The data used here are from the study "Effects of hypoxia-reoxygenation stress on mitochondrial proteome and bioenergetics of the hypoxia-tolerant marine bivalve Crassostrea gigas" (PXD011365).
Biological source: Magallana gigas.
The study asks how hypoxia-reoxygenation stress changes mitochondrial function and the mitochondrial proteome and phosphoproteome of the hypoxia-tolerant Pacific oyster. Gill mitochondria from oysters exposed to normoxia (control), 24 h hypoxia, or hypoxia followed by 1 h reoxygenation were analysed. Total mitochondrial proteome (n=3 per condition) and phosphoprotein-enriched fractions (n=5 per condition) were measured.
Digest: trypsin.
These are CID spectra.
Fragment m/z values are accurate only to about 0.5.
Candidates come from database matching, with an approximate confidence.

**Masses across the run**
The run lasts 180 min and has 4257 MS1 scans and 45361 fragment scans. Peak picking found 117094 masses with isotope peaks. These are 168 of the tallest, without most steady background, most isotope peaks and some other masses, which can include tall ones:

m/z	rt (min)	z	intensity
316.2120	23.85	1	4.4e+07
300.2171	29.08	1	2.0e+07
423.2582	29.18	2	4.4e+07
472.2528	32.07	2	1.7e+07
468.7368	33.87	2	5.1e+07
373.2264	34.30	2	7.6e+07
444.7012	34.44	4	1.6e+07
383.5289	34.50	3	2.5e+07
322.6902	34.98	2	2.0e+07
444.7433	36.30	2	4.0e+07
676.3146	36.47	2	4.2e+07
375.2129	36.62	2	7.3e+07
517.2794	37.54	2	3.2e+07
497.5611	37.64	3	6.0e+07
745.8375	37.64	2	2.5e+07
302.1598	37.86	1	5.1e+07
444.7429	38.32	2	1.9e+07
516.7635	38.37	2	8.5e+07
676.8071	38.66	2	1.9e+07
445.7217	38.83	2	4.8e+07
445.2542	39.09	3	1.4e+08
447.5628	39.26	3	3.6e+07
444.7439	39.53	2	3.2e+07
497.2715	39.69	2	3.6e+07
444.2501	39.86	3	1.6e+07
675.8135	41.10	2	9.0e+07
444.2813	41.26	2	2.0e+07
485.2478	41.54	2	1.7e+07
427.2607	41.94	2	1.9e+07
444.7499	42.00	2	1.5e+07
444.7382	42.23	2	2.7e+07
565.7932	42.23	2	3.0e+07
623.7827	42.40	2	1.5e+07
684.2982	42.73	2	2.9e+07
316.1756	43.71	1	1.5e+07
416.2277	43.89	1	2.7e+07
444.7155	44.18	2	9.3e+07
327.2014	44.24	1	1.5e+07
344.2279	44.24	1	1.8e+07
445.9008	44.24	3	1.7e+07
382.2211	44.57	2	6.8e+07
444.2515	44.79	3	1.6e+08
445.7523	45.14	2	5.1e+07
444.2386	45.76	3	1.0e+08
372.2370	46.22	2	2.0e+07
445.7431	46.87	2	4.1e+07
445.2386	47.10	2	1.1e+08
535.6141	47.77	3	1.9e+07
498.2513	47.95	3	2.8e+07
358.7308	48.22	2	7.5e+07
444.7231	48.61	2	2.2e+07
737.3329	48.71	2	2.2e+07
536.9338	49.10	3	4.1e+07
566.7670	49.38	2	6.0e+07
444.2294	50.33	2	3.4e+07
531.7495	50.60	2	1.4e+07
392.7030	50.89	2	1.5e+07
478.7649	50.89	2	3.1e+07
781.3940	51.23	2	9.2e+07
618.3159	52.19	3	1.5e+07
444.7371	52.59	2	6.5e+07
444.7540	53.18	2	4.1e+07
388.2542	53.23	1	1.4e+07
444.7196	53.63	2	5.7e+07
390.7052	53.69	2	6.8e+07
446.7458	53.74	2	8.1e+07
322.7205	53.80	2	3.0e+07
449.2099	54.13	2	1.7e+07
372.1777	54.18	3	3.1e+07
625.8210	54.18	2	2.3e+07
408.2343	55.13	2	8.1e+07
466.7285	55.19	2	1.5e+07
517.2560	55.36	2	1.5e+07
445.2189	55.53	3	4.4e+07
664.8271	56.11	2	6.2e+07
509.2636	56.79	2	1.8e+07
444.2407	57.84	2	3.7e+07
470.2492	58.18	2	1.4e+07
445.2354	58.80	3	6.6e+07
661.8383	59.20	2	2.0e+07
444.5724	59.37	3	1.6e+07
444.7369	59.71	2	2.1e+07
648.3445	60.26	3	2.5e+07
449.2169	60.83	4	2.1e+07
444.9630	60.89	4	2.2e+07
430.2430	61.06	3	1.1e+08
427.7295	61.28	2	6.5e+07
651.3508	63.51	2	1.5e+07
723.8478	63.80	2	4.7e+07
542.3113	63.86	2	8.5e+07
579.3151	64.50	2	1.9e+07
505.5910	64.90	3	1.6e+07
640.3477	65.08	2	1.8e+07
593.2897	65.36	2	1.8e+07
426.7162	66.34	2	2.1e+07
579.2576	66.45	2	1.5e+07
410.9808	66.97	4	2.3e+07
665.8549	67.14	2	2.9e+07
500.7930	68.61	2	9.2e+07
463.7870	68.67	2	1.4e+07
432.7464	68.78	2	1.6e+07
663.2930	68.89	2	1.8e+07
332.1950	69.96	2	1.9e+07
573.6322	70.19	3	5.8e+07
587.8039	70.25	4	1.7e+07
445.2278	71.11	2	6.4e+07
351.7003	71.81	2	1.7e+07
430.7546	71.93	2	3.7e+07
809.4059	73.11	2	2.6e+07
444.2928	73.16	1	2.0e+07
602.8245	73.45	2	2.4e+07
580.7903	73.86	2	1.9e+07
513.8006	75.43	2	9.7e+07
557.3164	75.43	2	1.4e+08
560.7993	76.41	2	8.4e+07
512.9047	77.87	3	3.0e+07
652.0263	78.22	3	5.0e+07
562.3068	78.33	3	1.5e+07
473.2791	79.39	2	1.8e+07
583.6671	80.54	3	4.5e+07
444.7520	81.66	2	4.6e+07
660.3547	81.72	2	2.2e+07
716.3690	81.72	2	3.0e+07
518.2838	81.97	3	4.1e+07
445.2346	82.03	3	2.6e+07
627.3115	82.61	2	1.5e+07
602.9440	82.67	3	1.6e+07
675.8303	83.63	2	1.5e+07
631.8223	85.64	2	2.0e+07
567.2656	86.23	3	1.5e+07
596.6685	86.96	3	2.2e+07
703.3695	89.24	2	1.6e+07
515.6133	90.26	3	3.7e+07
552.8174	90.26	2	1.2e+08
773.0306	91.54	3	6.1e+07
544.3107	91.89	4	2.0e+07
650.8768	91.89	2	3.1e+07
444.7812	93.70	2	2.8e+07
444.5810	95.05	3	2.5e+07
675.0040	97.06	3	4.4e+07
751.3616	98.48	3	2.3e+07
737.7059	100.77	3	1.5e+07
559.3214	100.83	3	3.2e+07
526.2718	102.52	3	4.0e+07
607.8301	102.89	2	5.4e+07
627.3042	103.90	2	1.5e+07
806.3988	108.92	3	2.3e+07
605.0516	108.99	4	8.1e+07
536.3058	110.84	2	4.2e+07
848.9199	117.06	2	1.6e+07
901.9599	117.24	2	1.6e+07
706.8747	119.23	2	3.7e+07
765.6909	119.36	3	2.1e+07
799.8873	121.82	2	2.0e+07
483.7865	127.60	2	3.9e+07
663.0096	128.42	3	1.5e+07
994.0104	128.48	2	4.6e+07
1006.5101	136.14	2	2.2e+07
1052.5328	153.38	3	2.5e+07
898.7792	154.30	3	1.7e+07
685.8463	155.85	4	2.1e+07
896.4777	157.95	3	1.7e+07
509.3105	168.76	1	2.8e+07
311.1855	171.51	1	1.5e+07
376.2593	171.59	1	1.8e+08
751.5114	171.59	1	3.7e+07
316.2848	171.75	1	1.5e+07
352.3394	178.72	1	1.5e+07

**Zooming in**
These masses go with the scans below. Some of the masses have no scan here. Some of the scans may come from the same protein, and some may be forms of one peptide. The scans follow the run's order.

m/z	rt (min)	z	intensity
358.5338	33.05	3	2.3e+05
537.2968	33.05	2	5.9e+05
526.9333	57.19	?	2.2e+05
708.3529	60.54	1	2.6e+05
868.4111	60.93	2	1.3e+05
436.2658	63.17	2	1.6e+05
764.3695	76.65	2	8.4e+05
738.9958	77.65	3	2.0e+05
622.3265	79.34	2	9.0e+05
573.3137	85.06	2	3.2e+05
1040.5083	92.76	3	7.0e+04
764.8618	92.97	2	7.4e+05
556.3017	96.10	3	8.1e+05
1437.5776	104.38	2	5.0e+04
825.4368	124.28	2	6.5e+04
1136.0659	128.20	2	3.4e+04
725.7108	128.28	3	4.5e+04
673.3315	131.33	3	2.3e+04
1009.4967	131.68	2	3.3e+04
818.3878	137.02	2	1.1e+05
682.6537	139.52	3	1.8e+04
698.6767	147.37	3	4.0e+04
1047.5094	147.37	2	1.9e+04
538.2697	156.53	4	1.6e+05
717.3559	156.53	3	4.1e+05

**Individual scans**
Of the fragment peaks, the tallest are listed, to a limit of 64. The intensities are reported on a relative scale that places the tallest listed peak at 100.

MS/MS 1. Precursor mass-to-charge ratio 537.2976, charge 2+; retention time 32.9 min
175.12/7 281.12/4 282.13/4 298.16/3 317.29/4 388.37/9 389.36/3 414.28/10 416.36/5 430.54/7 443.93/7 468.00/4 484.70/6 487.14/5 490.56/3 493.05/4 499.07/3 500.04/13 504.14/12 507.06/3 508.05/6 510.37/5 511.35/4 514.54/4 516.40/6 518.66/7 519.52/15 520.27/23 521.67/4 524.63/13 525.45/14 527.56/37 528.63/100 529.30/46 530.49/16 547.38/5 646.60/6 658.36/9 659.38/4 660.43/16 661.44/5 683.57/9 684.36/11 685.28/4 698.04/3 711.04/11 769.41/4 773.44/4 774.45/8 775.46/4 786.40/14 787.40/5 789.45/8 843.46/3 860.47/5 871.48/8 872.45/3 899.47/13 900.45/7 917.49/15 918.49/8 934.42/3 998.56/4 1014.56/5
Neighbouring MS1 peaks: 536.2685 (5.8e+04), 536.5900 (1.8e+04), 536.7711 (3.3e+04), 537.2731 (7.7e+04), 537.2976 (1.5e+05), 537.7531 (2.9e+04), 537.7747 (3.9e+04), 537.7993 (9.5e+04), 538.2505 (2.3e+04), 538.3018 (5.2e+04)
Marked peaks: 175.12 (y1+); 416.36 (y3+); 547.38 (y4+); 660.43 (y5+); 789.45 (y6+); 917.49 (y7+); 414.28 (b3+); 658.36 (b5+); 786.40 (b6+); 899.47 (b7+); 510.37 (b4-NH3+); 769.41 (b6-NH3+); 871.48 (a7+); 528.63 (prec-H2O++); 659.38 (b5+ M+1); 661.44 (y5+ M+1); 787.40 (b6+ M+1); 918.49 (y7+ M+1)
Candidates:
- RQEIMQIR, 99%
Protein: Small ribosomal subunit protein mS23 (A0A8W8KGF3, Magallana gigas)

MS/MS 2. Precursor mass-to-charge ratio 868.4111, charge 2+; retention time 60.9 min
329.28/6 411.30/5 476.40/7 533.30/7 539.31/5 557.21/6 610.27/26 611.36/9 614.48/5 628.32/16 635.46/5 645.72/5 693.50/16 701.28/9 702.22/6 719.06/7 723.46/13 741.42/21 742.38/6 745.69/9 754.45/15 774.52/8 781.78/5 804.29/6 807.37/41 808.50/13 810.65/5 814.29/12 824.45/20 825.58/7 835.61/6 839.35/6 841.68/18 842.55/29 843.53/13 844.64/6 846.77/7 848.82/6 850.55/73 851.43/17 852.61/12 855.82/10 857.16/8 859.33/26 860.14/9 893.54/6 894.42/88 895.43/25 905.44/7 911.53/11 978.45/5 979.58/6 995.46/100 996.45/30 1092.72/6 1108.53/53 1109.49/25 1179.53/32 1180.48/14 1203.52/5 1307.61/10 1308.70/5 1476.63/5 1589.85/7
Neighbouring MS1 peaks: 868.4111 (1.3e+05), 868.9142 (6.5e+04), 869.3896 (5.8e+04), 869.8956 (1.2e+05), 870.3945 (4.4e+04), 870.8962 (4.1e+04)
Marked peaks: 476.40 (y4+); 533.30 (y5+); 693.50 (y6+); 807.37 (y7+); 894.42 (y8+); 995.46 (y9+); 1108.53 (y10+); 1179.53 (y11+); 1307.61 (y12+); 719.06 (y13++); 754.45 (y14++); 557.21 (b5+); 628.32 (b6+); 741.42 (b7+); 842.55 (b8+); 1203.52 (b11+); 1476.63 (b14+); 978.45 (y9-NH3+); 411.30 (b4-H2O+); 539.31 (b5-H2O+); 610.27 (b6-H2O+); 723.46 (b7-H2O+); 824.45 (b8-H2O+); 911.53 (b9-H2O+); 859.33 (prec-H2O++); 742.38 (b7+ M+1); 808.50 (y7+ M+1); 825.58 (b8-H2O+ M+1); 843.53 (b8+ M+1); 895.43 (y8+ M+1); 996.45 (y9+ M+1); 1109.49 (y10+ M+1); 1180.48 (y11+ M+1); 1308.70 (y12+ M+1)
Candidates:
- EVAEQALTSNC(cam)GTDLK, 99%
Protein: Large ribosomal subunit protein mL46 (A0A8W8LRQ0, Magallana gigas)

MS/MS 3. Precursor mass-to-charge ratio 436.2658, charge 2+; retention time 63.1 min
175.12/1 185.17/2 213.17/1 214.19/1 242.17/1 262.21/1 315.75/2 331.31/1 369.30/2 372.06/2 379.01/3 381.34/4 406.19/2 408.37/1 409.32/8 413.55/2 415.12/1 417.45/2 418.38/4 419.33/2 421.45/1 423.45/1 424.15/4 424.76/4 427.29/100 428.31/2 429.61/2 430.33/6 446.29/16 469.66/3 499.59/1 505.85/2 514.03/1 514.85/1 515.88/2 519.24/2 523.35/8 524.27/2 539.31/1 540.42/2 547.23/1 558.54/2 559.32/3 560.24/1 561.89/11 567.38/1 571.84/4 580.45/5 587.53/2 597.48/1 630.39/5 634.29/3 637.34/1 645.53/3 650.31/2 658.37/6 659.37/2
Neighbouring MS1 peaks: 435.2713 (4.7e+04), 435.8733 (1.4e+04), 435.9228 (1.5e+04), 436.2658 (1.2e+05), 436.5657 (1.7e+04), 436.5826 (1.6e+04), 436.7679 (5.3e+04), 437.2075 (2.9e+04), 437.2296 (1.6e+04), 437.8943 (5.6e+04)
Marked peaks: 446.29 (y4+); 559.32 (y5+); 630.39 (y6+); 409.32 (b4-NH3+); 523.35 (b5-H2O+); 427.29 (prec-H2O++); 560.24 (y5+ M+1)
Candidates:
- QLAIDLAK, 85%
Protein: Retinol dehydrogenase 14 (A0A8W8ID04, Magallana gigas)

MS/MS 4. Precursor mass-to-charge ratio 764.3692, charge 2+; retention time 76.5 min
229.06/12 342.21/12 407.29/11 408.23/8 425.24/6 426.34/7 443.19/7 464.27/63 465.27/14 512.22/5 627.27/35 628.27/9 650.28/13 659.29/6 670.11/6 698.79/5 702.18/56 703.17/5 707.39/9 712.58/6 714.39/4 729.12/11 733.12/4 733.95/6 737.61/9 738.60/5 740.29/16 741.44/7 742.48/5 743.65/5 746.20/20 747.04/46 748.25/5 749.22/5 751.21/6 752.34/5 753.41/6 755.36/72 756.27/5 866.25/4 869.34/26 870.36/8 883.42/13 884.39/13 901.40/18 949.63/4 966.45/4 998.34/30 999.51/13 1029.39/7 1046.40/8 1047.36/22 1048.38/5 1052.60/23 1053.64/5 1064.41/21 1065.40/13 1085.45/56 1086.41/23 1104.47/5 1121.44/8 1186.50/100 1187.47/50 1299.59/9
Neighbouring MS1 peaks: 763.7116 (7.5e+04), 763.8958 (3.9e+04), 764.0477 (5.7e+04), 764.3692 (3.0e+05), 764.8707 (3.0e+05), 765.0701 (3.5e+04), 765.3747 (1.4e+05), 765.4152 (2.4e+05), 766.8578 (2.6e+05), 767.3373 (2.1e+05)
Marked peaks: 407.29 (y3+); 464.27 (y4+); 627.27 (y5+); 740.29 (y6+); 869.34 (y7+); 998.34 (y8+); 1085.45 (y9+); 1186.50 (y10+); 1299.59 (y11+); 650.28 (y11++); 707.39 (y13++); 229.06 (b3+); 342.21 (b4+); 443.19 (b5+); 659.29 (b7+); 901.40 (b9+); 1064.41 (b10+); 1121.44 (b11+); 425.24 (b5-H2O+); 512.22 (b6-H2O+); 883.42 (b9-H2O+); 1046.40 (b10-H2O+); 1047.36 (b10-NH3+); 1104.47 (b11-NH3+); 755.36 (prec-H2O++); 465.27 (y4+ M+1); 628.27 (y5+ M+1); 741.44 (y6+ M+1); 870.36 (y7+ M+1); 999.51 (y8+ M+1); 1048.38 (b10-NH3+ M+1); 1065.40 (b10+ M+1); 1086.41 (y9+ M+1); 1187.47 (y10+ M+1)
Candidates:
- NGGLTSEELYGPYK, 99%
Protein: Counting factor associated protein D (A0A8W8NWQ5, Magallana gigas)

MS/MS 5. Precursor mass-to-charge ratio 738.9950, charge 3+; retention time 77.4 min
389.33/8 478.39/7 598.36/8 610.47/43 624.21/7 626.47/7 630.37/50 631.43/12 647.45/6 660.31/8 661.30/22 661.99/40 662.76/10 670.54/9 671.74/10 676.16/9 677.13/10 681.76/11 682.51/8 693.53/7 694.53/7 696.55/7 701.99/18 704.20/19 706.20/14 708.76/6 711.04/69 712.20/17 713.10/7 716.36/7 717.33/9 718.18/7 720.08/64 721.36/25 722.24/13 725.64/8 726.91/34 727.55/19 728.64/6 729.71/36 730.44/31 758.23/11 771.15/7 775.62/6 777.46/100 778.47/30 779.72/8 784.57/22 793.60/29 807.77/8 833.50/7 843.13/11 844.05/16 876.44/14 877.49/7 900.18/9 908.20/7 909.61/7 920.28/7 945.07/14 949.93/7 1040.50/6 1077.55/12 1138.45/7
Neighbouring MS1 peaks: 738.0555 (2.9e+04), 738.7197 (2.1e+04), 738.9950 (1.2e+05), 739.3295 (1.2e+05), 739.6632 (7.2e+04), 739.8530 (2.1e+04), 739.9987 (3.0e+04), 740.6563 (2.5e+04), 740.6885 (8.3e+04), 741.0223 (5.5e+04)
Marked peaks: 630.37 (y5+); 777.46 (y6+); 876.44 (y7+); 1077.55 (y10+); 900.18 (y16++); 920.28 (b8+); 1138.45 (b10+); 598.36 (b11++); 670.54 (b13++); 720.08 (b14++); 793.60 (b15++); 661.30 (b13-H2O++); 711.04 (b14-H2O++); 784.57 (b15-H2O++); 631.43 (y5+ M+1); 778.47 (y6+ M+1); 877.49 (y7+ M+1)
Candidates:
- ADDDKC(cam)QSFAGGSVFPQETR, 90%
Protein: Thioredoxin peroxidase (CGI_10024227, K1QLH0, Magallana gigas)

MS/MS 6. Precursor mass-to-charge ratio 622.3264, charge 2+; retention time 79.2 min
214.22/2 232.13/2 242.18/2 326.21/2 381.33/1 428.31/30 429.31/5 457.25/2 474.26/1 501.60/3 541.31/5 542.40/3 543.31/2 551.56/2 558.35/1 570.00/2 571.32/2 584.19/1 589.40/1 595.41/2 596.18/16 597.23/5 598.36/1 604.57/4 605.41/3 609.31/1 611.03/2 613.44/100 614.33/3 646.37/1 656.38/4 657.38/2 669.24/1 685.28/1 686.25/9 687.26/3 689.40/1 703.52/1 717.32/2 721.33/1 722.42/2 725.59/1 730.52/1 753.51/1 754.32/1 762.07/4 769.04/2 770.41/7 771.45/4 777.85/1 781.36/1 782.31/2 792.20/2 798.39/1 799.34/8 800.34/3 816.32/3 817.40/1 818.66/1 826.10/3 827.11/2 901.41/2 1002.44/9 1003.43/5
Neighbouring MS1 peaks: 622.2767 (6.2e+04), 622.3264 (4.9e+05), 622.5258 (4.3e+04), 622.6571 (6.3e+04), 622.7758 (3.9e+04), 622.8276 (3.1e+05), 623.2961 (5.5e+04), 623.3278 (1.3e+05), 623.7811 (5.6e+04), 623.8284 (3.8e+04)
Marked peaks: 232.13 (y2+); 428.31 (y4+); 541.31 (y5+); 656.38 (y6+); 770.41 (y7+); 1002.44 (y9+); 242.18 (b2+); 816.32 (b7+); 326.21 (b3-NH3+); 457.25 (b4-NH3+); 686.25 (b6-NH3+); 799.34 (b7-NH3+); 613.44 (prec-H2O++); 429.31 (y4+ M+1); 657.38 (y6+ M+1); 687.26 (b6-NH3+ M+1); 771.45 (y7+ M+1); 800.34 (b7-NH3+ M+1); 817.40 (b7+ M+1); 1003.43 (y9+ M+1)
Candidates:
- QITMNDLPVGR, 99%
Protein: Thioredoxin peroxidase (CGI_10024227, K1QLH0, Magallana gigas)

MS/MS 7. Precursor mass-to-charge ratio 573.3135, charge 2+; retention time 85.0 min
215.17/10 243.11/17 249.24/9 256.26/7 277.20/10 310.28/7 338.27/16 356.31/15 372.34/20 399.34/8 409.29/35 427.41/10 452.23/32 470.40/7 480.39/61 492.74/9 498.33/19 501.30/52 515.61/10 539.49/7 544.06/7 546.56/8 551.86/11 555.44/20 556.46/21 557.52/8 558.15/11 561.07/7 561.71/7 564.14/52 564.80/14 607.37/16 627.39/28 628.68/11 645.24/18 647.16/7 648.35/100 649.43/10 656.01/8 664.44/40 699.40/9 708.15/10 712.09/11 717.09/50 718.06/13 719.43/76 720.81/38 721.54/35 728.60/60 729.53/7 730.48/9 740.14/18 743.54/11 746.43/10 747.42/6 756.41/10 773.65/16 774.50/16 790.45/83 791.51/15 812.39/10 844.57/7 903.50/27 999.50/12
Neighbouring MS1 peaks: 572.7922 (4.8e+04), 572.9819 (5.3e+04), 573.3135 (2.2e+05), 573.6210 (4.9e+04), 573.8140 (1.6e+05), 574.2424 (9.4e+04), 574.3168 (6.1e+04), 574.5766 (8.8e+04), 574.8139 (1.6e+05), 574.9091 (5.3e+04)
Marked peaks: 372.34 (y3+); 501.30 (y4+); 648.35 (y5+); 719.43 (y6+); 790.45 (y7+); 903.50 (y8+); 452.23 (y8++); 243.11 (b2+); 356.31 (b3+); 427.41 (b4+); 498.33 (b5+); 774.50 (b7+); 999.50 (b9+); 338.27 (b3-H2O+); 409.29 (b4-H2O+); 480.39 (b5-H2O+); 627.39 (b6-H2O+); 756.41 (b7-H2O+); 215.17 (a2+); 399.34 (a4+); 470.40 (a5+); 746.43 (a7+); 564.14 (prec-H2O++); 649.43 (y5+ M+1); 791.51 (y7+ M+1)
Candidates:
- ELIAAFEPQK, 99%
Protein: Phosphoinositide phospholipase C (A0A8W8NCW9, Magallana gigas)

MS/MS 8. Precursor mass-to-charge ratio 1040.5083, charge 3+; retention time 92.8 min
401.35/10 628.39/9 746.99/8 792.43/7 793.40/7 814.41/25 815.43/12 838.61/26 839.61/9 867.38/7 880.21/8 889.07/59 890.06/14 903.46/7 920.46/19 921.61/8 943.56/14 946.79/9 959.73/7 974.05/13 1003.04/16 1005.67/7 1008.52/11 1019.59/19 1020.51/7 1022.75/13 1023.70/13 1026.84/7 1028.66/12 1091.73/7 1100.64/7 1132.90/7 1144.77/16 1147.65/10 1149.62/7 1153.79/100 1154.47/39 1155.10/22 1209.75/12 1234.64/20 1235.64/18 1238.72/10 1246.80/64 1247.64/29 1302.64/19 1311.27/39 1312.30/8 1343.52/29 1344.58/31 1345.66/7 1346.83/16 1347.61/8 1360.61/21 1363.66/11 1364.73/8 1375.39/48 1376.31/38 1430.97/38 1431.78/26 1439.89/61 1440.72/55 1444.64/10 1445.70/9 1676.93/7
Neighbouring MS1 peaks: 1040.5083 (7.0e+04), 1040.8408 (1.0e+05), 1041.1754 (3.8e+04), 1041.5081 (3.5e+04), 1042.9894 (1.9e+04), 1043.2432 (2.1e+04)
Marked peaks: 401.35 (y3+); 792.43 (y6+); 920.46 (y7+); 1019.59 (y8+); 1147.65 (y9+); 1234.64 (y10+); 1363.66 (y11+); 838.61 (y14++); 889.07 (y15++); 946.79 (y16++); 1153.79 (y20++); 1246.80 (y22++); 1311.27 (y23++); 1346.83 (y24++); 1375.39 (y25++); 1439.89 (y26++); 628.39 (b6+); 814.41 (b8+); 1343.52 (b13+); 1444.64 (b14+); 943.56 (b18++); 1100.64 (b21++); 1360.61 (b25++); 903.46 (y7-NH3+); 1144.77 (y20-H2O++); 1091.73 (b21-H2O++); 815.43 (b8+ M+1); 921.61 (y7+ M+1); 1020.51 (y8+ M+1); 1235.64 (y10+ M+1); 1344.58 (b13+ M+1); 1364.73 (y11+ M+1); 1445.70 (b14+ M+1)
Candidates:
- LKEGAEGEPTSEDTPSKESQVQFEDLLR, 99%
Protein: Small ribosomal subunit protein mS23 (A0A8W8KGF3, Magallana gigas)

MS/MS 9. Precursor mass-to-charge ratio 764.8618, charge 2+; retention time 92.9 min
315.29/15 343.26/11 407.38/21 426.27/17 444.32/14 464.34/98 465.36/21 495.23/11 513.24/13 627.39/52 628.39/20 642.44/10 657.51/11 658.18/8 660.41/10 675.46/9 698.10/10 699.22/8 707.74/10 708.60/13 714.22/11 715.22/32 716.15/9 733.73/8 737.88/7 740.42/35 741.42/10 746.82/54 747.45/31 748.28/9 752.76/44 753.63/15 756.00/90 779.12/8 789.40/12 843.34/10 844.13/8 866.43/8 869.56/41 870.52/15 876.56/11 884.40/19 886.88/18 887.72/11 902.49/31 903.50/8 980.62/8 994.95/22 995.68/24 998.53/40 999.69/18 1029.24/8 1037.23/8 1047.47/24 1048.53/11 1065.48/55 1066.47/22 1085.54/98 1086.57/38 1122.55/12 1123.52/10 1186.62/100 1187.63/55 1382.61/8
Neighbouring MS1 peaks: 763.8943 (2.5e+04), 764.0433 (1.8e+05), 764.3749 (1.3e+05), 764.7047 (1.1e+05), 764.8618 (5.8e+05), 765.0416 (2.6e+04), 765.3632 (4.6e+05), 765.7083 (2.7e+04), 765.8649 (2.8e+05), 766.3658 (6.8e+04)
Against scan 4, the neutral mass is about 0.99 Da heavier. Shared peaks include scan 4's y3+, y4+, y5+, y6+, y7+, y8+, y9+ and y10+.
Marked peaks: 407.38 (y3+); 464.34 (y4+); 627.39 (y5+); 740.42 (y6+); 869.56 (y7+); 998.53 (y8+); 1085.54 (y9+); 1186.62 (y10+); 343.26 (b4+); 444.32 (b5+); 660.41 (b7+); 789.40 (b8+); 902.49 (b9+); 1065.48 (b10+); 1122.55 (b11+); 1382.61 (b13+); 426.27 (b5-H2O+); 513.24 (b6-H2O+); 884.40 (b9-H2O+); 1047.47 (b10-H2O+); 315.29 (a4+); 756.00 (prec-H2O++); 465.36 (y4+ M+1); 628.39 (y5+ M+1); 741.42 (y6+ M+1); 870.52 (y7+ M+1); 903.50 (b9+ M+1); 999.69 (y8+ M+1); 1066.47 (b10+ M+1); 1086.57 (y9+ M+1); 1123.52 (b11+ M+1); 1187.63 (y10+ M+1)
Candidates:
- N(deam)GGLTSEELYGPYK, 95%
Protein: Counting factor associated protein D (A0A8W8NWQ5, Magallana gigas)

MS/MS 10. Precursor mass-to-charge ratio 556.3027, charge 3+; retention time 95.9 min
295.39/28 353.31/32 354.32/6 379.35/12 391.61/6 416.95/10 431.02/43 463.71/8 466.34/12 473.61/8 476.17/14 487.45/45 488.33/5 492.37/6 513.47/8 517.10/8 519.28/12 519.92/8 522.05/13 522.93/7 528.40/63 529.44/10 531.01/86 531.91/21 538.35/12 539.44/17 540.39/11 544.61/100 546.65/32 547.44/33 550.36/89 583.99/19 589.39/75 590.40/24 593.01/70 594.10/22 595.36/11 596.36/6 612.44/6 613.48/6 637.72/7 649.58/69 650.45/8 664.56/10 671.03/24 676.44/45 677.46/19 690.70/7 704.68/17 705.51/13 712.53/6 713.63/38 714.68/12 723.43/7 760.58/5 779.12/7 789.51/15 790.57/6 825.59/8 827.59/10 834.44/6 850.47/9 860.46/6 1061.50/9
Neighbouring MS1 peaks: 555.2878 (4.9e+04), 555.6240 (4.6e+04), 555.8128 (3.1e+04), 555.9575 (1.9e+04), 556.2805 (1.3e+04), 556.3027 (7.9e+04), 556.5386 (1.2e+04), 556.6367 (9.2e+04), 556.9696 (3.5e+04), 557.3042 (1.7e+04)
Marked peaks: 379.35 (y3+); 492.37 (y4+); 589.39 (y5+); 295.39 (y5++); 676.44 (y6+); 789.51 (y7+); 463.71 (y8++); 528.40 (y9++); 593.01 (y10++); 649.58 (y11++); 713.63 (y12++); 476.17 (y12+++); 612.44 (b5+); 583.99 (y10-H2O++); 466.34 (b4-NH3+); 595.36 (b5-NH3+); 723.43 (b6-H2O+); 860.46 (b7-H2O+); 487.45 (b8-H2O++); 531.01 (b9-H2O++); 664.56 (b12-H2O++); 550.36 (prec-H2O+++); 590.40 (y5+ M+1); 596.36 (b5-NH3+ M+1); 677.46 (y6+ M+1); 790.57 (y7+ M+1)
Candidates:
- QLQLEEHLSPIGFR, 99%
Protein: Phosphoinositide phospholipase C (A0A8W8NCW9, Magallana gigas)

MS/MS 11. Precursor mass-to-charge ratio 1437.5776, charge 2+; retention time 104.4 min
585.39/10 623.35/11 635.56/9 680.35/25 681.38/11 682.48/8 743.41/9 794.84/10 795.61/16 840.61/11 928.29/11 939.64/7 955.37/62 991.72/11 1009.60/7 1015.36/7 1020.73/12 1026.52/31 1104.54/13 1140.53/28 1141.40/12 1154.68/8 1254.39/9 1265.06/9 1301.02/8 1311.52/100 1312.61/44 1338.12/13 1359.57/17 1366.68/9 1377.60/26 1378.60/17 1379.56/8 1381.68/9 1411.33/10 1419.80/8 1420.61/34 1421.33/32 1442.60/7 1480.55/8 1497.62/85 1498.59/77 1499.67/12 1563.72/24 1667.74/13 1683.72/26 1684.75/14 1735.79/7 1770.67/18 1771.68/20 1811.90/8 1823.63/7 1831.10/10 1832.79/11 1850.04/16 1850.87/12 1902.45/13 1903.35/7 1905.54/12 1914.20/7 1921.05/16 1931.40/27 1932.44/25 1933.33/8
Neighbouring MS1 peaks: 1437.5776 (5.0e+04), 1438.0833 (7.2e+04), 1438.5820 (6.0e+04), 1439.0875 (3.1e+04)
Marked peaks: 623.35 (y5+); 680.35 (y6+); 955.37 (y8+); 1026.52 (y9+); 1140.53 (y10+); 1254.39 (y11+); 1311.52 (y12+); 1497.62 (y14+); 1683.72 (y15+); 1770.67 (y16+); 585.39 (b5+); 1104.54 (b9+); 1377.60 (b11+); 1563.72 (b13+); 1480.55 (y14-NH3+); 1359.57 (b11-H2O+); 1141.40 (y10+ M+1); 1312.61 (y12+ M+1); 1378.60 (b11+ M+1); 1498.59 (y14+ M+1); 1684.75 (y15+ M+1); 1771.68 (y16+ M+1)
Candidates:
- LSQQQLMDC(cam)SWGEGNNAC(cam)DGGEDFR, 99%
Protein: Counting factor associated protein D (A0A8W8NWQ5, Magallana gigas)

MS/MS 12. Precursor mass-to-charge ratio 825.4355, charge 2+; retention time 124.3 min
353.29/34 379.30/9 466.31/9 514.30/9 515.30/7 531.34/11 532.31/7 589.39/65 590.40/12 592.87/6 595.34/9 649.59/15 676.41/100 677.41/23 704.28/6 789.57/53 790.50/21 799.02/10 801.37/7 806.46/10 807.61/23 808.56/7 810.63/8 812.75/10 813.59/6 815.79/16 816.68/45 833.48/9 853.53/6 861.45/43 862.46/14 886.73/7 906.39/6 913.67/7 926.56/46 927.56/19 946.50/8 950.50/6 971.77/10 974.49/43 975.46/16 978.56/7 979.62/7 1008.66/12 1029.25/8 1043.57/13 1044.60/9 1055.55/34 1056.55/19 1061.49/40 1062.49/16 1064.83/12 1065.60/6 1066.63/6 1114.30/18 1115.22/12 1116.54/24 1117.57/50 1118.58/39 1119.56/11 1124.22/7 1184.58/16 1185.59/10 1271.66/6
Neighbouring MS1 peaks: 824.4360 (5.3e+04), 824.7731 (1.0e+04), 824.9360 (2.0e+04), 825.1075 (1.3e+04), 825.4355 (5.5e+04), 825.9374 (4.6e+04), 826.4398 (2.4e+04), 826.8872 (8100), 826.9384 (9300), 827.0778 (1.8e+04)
Compared with scan 10, the neutral mass is about 17.03 Da lighter. Recurring here: scan 10's y3+, y5+, y6+, y7+, y10++ and y11++. Shifted by that mass: that scan's b5+ to 595.34.
Marked peaks: 379.30 (y3+); 589.39 (y5+); 676.41 (y6+); 789.57 (y7+); 926.56 (y8+); 1055.55 (y9+); 1184.58 (y10+); 592.87 (y10++); 649.59 (y11++); 353.29 (b3+); 466.31 (b4+); 595.34 (b5+); 861.45 (b7+); 974.49 (b8+); 1061.49 (b9+); 531.34 (b9++); 1271.66 (b11+); 1043.57 (b9-H2O+); 833.48 (a7+); 946.50 (a8+); 816.68 (prec-H2O++); 590.40 (y5+ M+1); 677.41 (y6+ M+1); 790.50 (y7+ M+1); 862.46 (b7+ M+1); 927.56 (y8+ M+1); 975.46 (b8+ M+1); 1044.60 (b9-H2O+ M+1); 1056.55 (y9+ M+1); 1062.49 (b9+ M+1); 1185.59 (y10+ M+1)
Candidates:
- (pyro)-QLQLEEHLSPIGFR, 99%
Protein: Phosphoinositide phospholipase C (A0A8W8NCW9, Magallana gigas)

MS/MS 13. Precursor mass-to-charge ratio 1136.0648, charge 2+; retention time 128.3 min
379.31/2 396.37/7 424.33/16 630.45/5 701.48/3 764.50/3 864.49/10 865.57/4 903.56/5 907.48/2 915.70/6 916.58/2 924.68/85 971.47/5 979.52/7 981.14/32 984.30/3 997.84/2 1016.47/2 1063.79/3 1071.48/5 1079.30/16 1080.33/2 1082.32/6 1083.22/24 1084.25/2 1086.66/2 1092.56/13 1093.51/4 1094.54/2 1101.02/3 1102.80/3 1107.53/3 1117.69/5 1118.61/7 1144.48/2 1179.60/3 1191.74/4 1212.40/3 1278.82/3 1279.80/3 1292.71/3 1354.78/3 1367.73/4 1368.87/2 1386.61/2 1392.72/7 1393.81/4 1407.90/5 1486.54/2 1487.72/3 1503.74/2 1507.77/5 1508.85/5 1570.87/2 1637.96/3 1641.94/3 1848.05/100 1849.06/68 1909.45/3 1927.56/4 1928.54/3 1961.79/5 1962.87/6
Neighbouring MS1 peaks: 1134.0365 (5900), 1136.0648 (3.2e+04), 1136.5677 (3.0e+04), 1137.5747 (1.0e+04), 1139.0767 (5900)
Marked peaks: 630.45 (y5+); 701.48 (y6+); 864.49 (y7+); 979.52 (y8+); 1092.56 (y9+); 1191.74 (y10+); 1278.82 (y11+); 1392.72 (y12+); 1507.77 (y13+); 1848.05 (y16+); 924.68 (y16++); 981.14 (y17++); 1079.30 (y19++); 1107.53 (y20++); 424.33 (b5+); 764.50 (b8+); 1179.60 (b12+); 1292.71 (b13+); 1570.87 (b15+); 1641.94 (b16+); 396.37 (a5+); 865.57 (y7+ M+1); 1093.51 (y9+ M+1); 1279.80 (y11+ M+1); 1393.81 (y12+ M+1); 1508.85 (y13+ M+1); 1849.06 (y16+ M+1)
Candidates:
- GGPVIPNEDNSVLDYAWVTPK, 99%
Protein: Large ribosomal subunit protein mL46 (A0A8W8LRQ0, Magallana gigas)

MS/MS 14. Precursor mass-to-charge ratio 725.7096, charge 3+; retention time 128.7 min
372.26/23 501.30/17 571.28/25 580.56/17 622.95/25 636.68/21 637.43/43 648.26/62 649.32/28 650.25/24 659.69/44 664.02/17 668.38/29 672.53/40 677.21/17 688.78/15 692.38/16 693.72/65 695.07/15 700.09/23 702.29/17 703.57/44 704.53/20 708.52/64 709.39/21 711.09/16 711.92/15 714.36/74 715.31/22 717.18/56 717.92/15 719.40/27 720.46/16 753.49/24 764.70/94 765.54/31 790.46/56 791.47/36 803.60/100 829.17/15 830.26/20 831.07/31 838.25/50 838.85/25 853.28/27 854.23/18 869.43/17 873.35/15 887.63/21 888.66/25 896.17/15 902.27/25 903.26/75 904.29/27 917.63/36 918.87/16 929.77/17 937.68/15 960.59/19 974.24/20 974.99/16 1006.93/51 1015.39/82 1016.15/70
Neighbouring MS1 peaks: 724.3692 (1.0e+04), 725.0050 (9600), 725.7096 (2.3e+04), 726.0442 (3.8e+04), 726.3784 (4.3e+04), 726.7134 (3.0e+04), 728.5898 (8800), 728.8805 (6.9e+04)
Relative to scan 7, the neutral mass is about 1029.49 Da heavier. Shared peaks include that scan's y3+, y4+, y5+, y6+, y7+ and y8+.
Marked peaks: 372.26 (y3+); 501.30 (y4+); 648.26 (y5+); 719.40 (y6+); 790.46 (y7+); 903.26 (y8+); 637.43 (y11++); 917.63 (y16++); 974.24 (y17++); 636.68 (b11++); 693.72 (b12++); 764.70 (b14++); 838.25 (b15++); 1015.39 (b18++); 902.27 (b8+ or b16++); 649.32 (y5+ M+1); 720.46 (y6+ M+1); 791.47 (y7+ M+1); 904.29 (y8+ M+1)
Candidates:
- LDLTEDQSKELIAAFEPQK, 99%
Protein: Phosphoinositide phospholipase C (A0A8W8NCW9, Magallana gigas)

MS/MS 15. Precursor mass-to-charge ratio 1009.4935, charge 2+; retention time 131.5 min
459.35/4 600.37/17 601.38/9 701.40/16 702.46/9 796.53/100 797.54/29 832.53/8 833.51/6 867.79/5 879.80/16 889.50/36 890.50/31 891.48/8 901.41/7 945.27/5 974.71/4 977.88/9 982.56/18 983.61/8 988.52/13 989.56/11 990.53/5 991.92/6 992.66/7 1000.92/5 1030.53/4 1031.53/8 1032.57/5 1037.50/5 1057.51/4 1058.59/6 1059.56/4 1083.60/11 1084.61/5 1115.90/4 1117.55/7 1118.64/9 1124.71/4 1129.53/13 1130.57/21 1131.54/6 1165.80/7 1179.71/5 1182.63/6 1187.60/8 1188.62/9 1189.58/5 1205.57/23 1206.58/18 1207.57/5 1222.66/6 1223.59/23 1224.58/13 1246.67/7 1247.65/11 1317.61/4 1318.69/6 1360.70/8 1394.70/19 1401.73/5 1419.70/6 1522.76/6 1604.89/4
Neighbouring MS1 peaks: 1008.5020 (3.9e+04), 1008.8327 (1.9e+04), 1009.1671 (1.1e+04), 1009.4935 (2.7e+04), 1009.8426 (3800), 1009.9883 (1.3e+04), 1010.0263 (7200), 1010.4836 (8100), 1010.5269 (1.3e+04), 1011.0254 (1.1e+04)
Marked peaks: 600.37 (y6+); 701.40 (y7+); 832.53 (y8+); 889.50 (y9+); 988.52 (y10+); 1117.55 (y11+); 1246.67 (y12+); 901.41 (b8+); 1030.53 (b9+); 1129.53 (b10+); 1317.61 (b12+); 601.38 (y6+ M+1); 702.46 (y7+ M+1)
Candidates:
- APVFDELEEVGMTPEGGLK, 90%
Protein: Uncharacterized protein (CGI_10021671, K1Q9W9, Magallana gigas)

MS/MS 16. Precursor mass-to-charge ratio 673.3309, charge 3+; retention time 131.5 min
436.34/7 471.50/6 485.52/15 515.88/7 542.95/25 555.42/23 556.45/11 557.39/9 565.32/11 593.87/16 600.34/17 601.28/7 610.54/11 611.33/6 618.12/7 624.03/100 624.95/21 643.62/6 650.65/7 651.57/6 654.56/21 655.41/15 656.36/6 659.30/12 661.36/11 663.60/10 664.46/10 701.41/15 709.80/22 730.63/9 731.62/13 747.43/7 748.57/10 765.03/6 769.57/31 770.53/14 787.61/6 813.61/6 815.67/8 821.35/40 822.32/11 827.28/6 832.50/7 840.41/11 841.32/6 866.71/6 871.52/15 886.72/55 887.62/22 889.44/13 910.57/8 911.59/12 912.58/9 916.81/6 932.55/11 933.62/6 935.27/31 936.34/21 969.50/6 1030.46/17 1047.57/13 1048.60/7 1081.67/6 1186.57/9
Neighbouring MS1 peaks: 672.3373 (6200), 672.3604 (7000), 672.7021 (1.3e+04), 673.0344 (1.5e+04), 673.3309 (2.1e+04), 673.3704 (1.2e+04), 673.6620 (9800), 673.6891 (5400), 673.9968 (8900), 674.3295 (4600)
The same neutral mass as scan 15, in a different charge state and at about the same time. Shared peaks include scan 15's b9+, y6+, y7+, y8+ and y9+.
Marked peaks: 600.34 (y6+); 701.41 (y7+); 832.50 (y8+); 889.44 (y9+); 624.03 (y12++); 659.30 (b6+); 1030.46 (b9+); 515.88 (b9++); 565.32 (b10++); 1186.57 (b11+); 593.87 (b11++); 709.80 (b13++); 436.34 (y9-H2O++); 601.28 (y6+ M+1)
Candidates:
- APVFDELEEVGMTPEGGLK, 90%
Protein: Uncharacterized protein (CGI_10021671, K1Q9W9, Magallana gigas)

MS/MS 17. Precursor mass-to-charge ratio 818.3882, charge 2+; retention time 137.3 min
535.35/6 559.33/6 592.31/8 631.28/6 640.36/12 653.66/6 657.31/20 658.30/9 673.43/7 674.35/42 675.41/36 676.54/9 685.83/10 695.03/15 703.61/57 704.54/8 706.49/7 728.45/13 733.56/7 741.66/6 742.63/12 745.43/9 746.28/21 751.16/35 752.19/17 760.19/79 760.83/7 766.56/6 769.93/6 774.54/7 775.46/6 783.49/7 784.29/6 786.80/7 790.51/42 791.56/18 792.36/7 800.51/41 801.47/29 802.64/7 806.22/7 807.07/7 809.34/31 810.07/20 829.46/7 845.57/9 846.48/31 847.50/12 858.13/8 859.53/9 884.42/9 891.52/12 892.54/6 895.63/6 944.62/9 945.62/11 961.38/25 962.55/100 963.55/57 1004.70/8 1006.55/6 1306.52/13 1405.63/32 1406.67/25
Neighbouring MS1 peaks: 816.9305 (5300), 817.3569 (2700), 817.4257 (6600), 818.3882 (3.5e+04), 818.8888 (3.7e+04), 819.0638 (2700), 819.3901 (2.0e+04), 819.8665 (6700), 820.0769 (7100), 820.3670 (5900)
Marked peaks: 790.51 (y7+); 891.52 (y8+); 962.55 (y9+); 674.35 (b6+); 745.43 (b7+); 846.48 (b8+); 961.38 (b9+); 1306.52 (b12+); 1405.63 (b13+); 944.62 (y9-H2O+); 657.31 (b6-NH3+); 829.46 (b8-NH3+); 809.34 (prec-H2O++); 658.30 (b6-NH3+ M+1); 791.56 (y7+ M+1); 847.50 (b8+ M+1); 892.54 (y8+ M+1); 963.55 (y9+ M+1)
Candidates:
- DNNC(pam)GVATDPTFVIV, 55%
Protein: Counting factor associated protein D (A0A8W8NWQ5, Magallana gigas), if the peptide is right

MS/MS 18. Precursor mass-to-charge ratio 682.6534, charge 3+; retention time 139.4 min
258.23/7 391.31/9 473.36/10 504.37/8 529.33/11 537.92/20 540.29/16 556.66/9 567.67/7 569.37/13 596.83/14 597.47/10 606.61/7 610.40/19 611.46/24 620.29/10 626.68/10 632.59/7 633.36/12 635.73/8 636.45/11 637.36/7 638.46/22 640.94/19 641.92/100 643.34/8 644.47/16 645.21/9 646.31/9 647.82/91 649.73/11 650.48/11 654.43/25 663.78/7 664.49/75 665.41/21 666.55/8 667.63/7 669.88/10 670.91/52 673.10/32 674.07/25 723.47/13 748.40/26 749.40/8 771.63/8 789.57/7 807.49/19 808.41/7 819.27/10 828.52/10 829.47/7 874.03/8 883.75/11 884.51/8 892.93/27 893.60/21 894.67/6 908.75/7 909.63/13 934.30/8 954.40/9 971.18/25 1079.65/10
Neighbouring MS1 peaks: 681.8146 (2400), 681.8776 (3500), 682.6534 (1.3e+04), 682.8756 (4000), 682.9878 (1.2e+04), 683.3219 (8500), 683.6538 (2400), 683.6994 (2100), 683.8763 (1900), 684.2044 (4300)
Marked peaks: 504.37 (y4+); 633.36 (y5+); 748.40 (y6+); 934.30 (y7+); 620.29 (y10++); 644.47 (y16+++); 807.49 (b7+); 954.40 (b8+); 556.66 (b10++); 649.73 (b11++); 971.18 (b16++); 647.82 (b16+++); 640.94 (b11-H2O++); 391.31 (y3+ or b3+); 828.52 (y14++ or b14++); 749.40 (y6+ M+1); 808.41 (b7+ M+1)
Candidates:
- DFKSESIFGTWDELERS, 99%
Protein: Small ribosomal subunit protein mS23 (A0A8W8KGF3, Magallana gigas)

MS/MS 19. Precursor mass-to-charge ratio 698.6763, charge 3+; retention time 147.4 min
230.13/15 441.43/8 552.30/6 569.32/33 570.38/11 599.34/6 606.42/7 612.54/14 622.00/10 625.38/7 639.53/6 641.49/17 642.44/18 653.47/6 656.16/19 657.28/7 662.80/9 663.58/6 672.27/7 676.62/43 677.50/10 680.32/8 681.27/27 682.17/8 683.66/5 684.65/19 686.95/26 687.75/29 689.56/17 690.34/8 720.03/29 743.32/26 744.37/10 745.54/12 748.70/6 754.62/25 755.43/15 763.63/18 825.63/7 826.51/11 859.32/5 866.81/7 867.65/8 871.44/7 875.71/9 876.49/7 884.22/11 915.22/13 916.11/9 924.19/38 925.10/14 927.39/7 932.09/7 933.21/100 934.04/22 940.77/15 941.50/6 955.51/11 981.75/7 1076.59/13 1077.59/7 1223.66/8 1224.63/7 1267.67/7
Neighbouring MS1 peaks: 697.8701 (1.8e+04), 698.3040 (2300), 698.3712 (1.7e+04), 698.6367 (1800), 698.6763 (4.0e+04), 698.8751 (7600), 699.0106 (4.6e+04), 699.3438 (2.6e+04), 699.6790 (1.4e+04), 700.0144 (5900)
Marked peaks: 230.13 (y2+); 569.32 (y5+); 743.32 (y7+); 871.44 (y8+); 884.22 (y16++); 940.77 (y17++); 599.34 (b6+); 1076.59 (b10+); 1223.66 (b11+); 612.54 (b11++); 676.62 (b12++); 720.03 (b13++); 763.63 (b14++); 933.21 (b17++); 552.30 (y5-NH3+); 754.62 (b14-H2O++); 924.19 (b17-H2O++); 570.38 (y5+ M+1); 744.37 (y7+ M+1); 1077.59 (b10+ M+1); 1224.63 (b11+ M+1)
Candidates:
- DVLSAIKDYAFQSSPQNPN, 99%
Protein: Phosphoinositide phospholipase C (A0A8W8NCW9, Magallana gigas)

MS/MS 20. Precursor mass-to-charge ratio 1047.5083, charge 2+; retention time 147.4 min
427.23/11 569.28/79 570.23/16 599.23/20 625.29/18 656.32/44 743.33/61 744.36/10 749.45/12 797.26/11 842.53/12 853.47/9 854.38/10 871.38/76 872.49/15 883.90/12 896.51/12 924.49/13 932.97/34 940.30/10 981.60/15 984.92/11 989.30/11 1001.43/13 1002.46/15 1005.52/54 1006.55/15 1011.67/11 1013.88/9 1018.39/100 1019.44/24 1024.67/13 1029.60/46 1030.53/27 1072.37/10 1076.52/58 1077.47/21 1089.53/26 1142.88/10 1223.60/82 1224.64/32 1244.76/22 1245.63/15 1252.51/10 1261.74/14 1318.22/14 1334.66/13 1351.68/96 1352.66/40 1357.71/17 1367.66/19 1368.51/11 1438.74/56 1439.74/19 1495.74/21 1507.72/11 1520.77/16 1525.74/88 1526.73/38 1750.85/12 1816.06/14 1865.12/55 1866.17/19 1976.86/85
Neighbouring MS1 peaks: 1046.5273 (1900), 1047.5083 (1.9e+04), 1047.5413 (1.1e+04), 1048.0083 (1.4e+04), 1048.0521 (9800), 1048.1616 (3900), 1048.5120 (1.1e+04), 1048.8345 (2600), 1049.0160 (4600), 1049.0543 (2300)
The same neutral mass as scan 19, in a different charge state and at about the same time. Shared peaks include that scan's b6+, b10+, b11+, b17++, y5+, y7+, y8+ and y16++.
Marked peaks: 569.28 (y5+); 656.32 (y6+); 743.33 (y7+); 871.38 (y8+); 1018.39 (y9+); 1089.53 (y10+); 1252.51 (y11+); 1367.66 (y12+); 1495.74 (y13+); 883.90 (y16++); 599.23 (b6+); 842.53 (b8+); 1005.52 (b9+); 1076.52 (b10+); 1223.60 (b11+); 1351.68 (b12+); 1438.74 (b13+); 1525.74 (b14+); 1750.85 (b16+); 932.97 (b17++); 853.47 (y8-H2O+); 854.38 (y8-NH3+); 1001.43 (y9-NH3+); 1072.37 (y10-NH3+); 1334.66 (b12-NH3+); 1507.72 (b14-H2O+); 570.23 (y5+ M+1); 744.36 (y7+ M+1); 872.49 (y8+ M+1); 1006.55 (b9+ M+1); 1019.44 (y9+ M+1); 1077.47 (b10+ M+1); 1224.64 (b11+ M+1); 1352.66 (b12+ M+1); 1368.51 (y12+ M+1); 1439.74 (b13+ M+1); 1526.73 (b14+ M+1)
Candidates:
- DVLSAIKDYAFQSSPQNPN, 99%
Protein: Phosphoinositide phospholipase C (A0A8W8NCW9, Magallana gigas)

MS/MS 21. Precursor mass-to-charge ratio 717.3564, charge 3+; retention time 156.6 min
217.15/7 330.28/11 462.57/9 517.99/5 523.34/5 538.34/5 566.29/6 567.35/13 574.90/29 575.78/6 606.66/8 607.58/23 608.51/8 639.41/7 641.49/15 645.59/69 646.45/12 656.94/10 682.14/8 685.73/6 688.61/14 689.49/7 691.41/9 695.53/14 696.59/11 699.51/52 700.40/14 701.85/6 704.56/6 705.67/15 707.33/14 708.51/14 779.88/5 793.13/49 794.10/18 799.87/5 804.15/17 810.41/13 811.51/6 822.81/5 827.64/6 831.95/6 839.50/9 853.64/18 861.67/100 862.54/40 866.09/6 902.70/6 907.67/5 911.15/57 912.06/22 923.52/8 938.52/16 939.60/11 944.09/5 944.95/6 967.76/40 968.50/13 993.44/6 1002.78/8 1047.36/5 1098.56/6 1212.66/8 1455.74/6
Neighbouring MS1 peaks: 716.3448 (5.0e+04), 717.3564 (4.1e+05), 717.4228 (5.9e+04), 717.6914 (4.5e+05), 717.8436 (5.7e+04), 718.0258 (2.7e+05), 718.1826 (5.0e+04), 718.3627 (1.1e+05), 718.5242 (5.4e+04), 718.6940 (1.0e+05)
Marked peaks: 567.35 (y5+); 695.53 (y6+); 810.41 (y7+); 923.52 (y8+); 462.57 (y8++); 1212.66 (y10+); 793.13 (y13++); 861.67 (y14++); 574.90 (y14+++); 911.15 (y15++); 967.76 (y16++); 645.59 (y16+++); 688.61 (y17+++); 217.15 (b2+); 330.28 (b3+); 566.29 (b5+); 839.50 (b7+); 938.52 (b8+); 1098.56 (b9+); 1455.74 (b12+); 866.09 (b14++); 1002.78 (b17++); 517.99 (y9-H2O++); 944.09 (b16-H2O++); 538.34 (a5+); 606.66 (y10++ or b15+++); 811.51 (y7+ M+1); 939.60 (b8+ M+1)
Candidates:
- SELVHC(cam)LVC(cam)ELDKFSSVK, 99%
Protein: Retinol dehydrogenase 14 (A0A8W8ID04, Magallana gigas)

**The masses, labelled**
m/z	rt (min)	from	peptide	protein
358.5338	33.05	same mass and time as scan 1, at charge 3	RQEIMQIR	Small ribosomal subunit protein mS23 (A0A8W8KGF3)
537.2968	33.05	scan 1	RQEIMQIR	Small ribosomal subunit protein mS23 (A0A8W8KGF3)
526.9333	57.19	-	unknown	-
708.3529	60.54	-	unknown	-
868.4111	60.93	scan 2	EVAEQALTSNC(cam)GTDLK	Large ribosomal subunit protein mL46 (A0A8W8LRQ0)
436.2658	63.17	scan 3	QLAIDLAK	Retinol dehydrogenase 14 (A0A8W8ID04)
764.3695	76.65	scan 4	NGGLTSEELYGPYK	Counting factor associated protein D (A0A8W8NWQ5)
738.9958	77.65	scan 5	ADDDKC(cam)QSFAGGSVFPQETR	Thioredoxin peroxidase (K1QLH0)
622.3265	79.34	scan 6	QITMNDLPVGR	Thioredoxin peroxidase (K1QLH0)
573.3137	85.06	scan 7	ELIAAFEPQK	Phosphoinositide phospholipase C (A0A8W8NCW9)
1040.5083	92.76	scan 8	LKEGAEGEPTSEDTPSKESQVQFEDLLR	Small ribosomal subunit protein mS23 (A0A8W8KGF3)
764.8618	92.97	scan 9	N(deam)GGLTSEELYGPYK	Counting factor associated protein D (A0A8W8NWQ5)
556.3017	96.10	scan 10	QLQLEEHLSPIGFR	Phosphoinositide phospholipase C (A0A8W8NCW9)
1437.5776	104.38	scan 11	LSQQQLMDC(cam)SWGEGNNAC(cam)DGGEDFR	Counting factor associated protein D (A0A8W8NWQ5)
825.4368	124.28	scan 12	(pyro)-QLQLEEHLSPIGFR	Phosphoinositide phospholipase C (A0A8W8NCW9)
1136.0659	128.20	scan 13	GGPVIPNEDNSVLDYAWVTPK	Large ribosomal subunit protein mL46 (A0A8W8LRQ0)
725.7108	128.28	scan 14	LDLTEDQSKELIAAFEPQK	Phosphoinositide phospholipase C (A0A8W8NCW9)
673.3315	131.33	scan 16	APVFDELEEVGMTPEGGLK	Uncharacterized protein (K1Q9W9)
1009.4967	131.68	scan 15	APVFDELEEVGMTPEGGLK	Uncharacterized protein (K1Q9W9)
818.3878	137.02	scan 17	DNNC(pam)GVATDPTFVIV (uncertain)	Counting factor associated protein D (A0A8W8NWQ5), if the peptide is right
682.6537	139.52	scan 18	DFKSESIFGTWDELERS	Small ribosomal subunit protein mS23 (A0A8W8KGF3)
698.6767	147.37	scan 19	DVLSAIKDYAFQSSPQNPN	Phosphoinositide phospholipase C (A0A8W8NCW9)
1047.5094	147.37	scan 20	DVLSAIKDYAFQSSPQNPN	Phosphoinositide phospholipase C (A0A8W8NCW9)
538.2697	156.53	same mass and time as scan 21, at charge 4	SELVHC(cam)LVC(cam)ELDKFSSVK	Retinol dehydrogenase 14 (A0A8W8ID04)
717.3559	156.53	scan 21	SELVHC(cam)LVC(cam)ELDKFSSVK	Retinol dehydrogenase 14 (A0A8W8ID04)

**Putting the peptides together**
- Scans 1, 8 and 18: 3 peptides of Small ribosomal subunit protein mS23 (A0A8W8KGF3, Magallana gigas). These scans cover residues 124-151, 174-181 and 189-205 of its 205 residues.
- Scans 2 and 13: 2 peptides of Large ribosomal subunit protein mL46 (A0A8W8LRQ0, Magallana gigas). These scans cover residues 195-210 and 250-270 of its 290 residues.
- Scans 3 and 21: 2 peptides of Retinol dehydrogenase 14 (A0A8W8ID04, Magallana gigas). These scans cover residues 65-72 and 100-117 of its 335 residues.
- Scans 4, 9 and 11: 2 peptides of Counting factor associated protein D (A0A8W8NWQ5, Magallana gigas). These scans cover residues 368-392 and 400-413 of its 538 residues. Scan 17 may belong here too.
- Scans 5 and 6: 2 peptides of Thioredoxin peroxidase (CGI_10024227, K1QLH0, Magallana gigas). These scans cover residues 24-43 and 189-199 of its 248 residues.
- Scans 7, 10, 12, 14, 19 and 20: 4 peptides of Phosphoinositide phospholipase C (A0A8W8NCW9, Magallana gigas). These scans cover residues 263-295 and 387-405 of its 762 residues.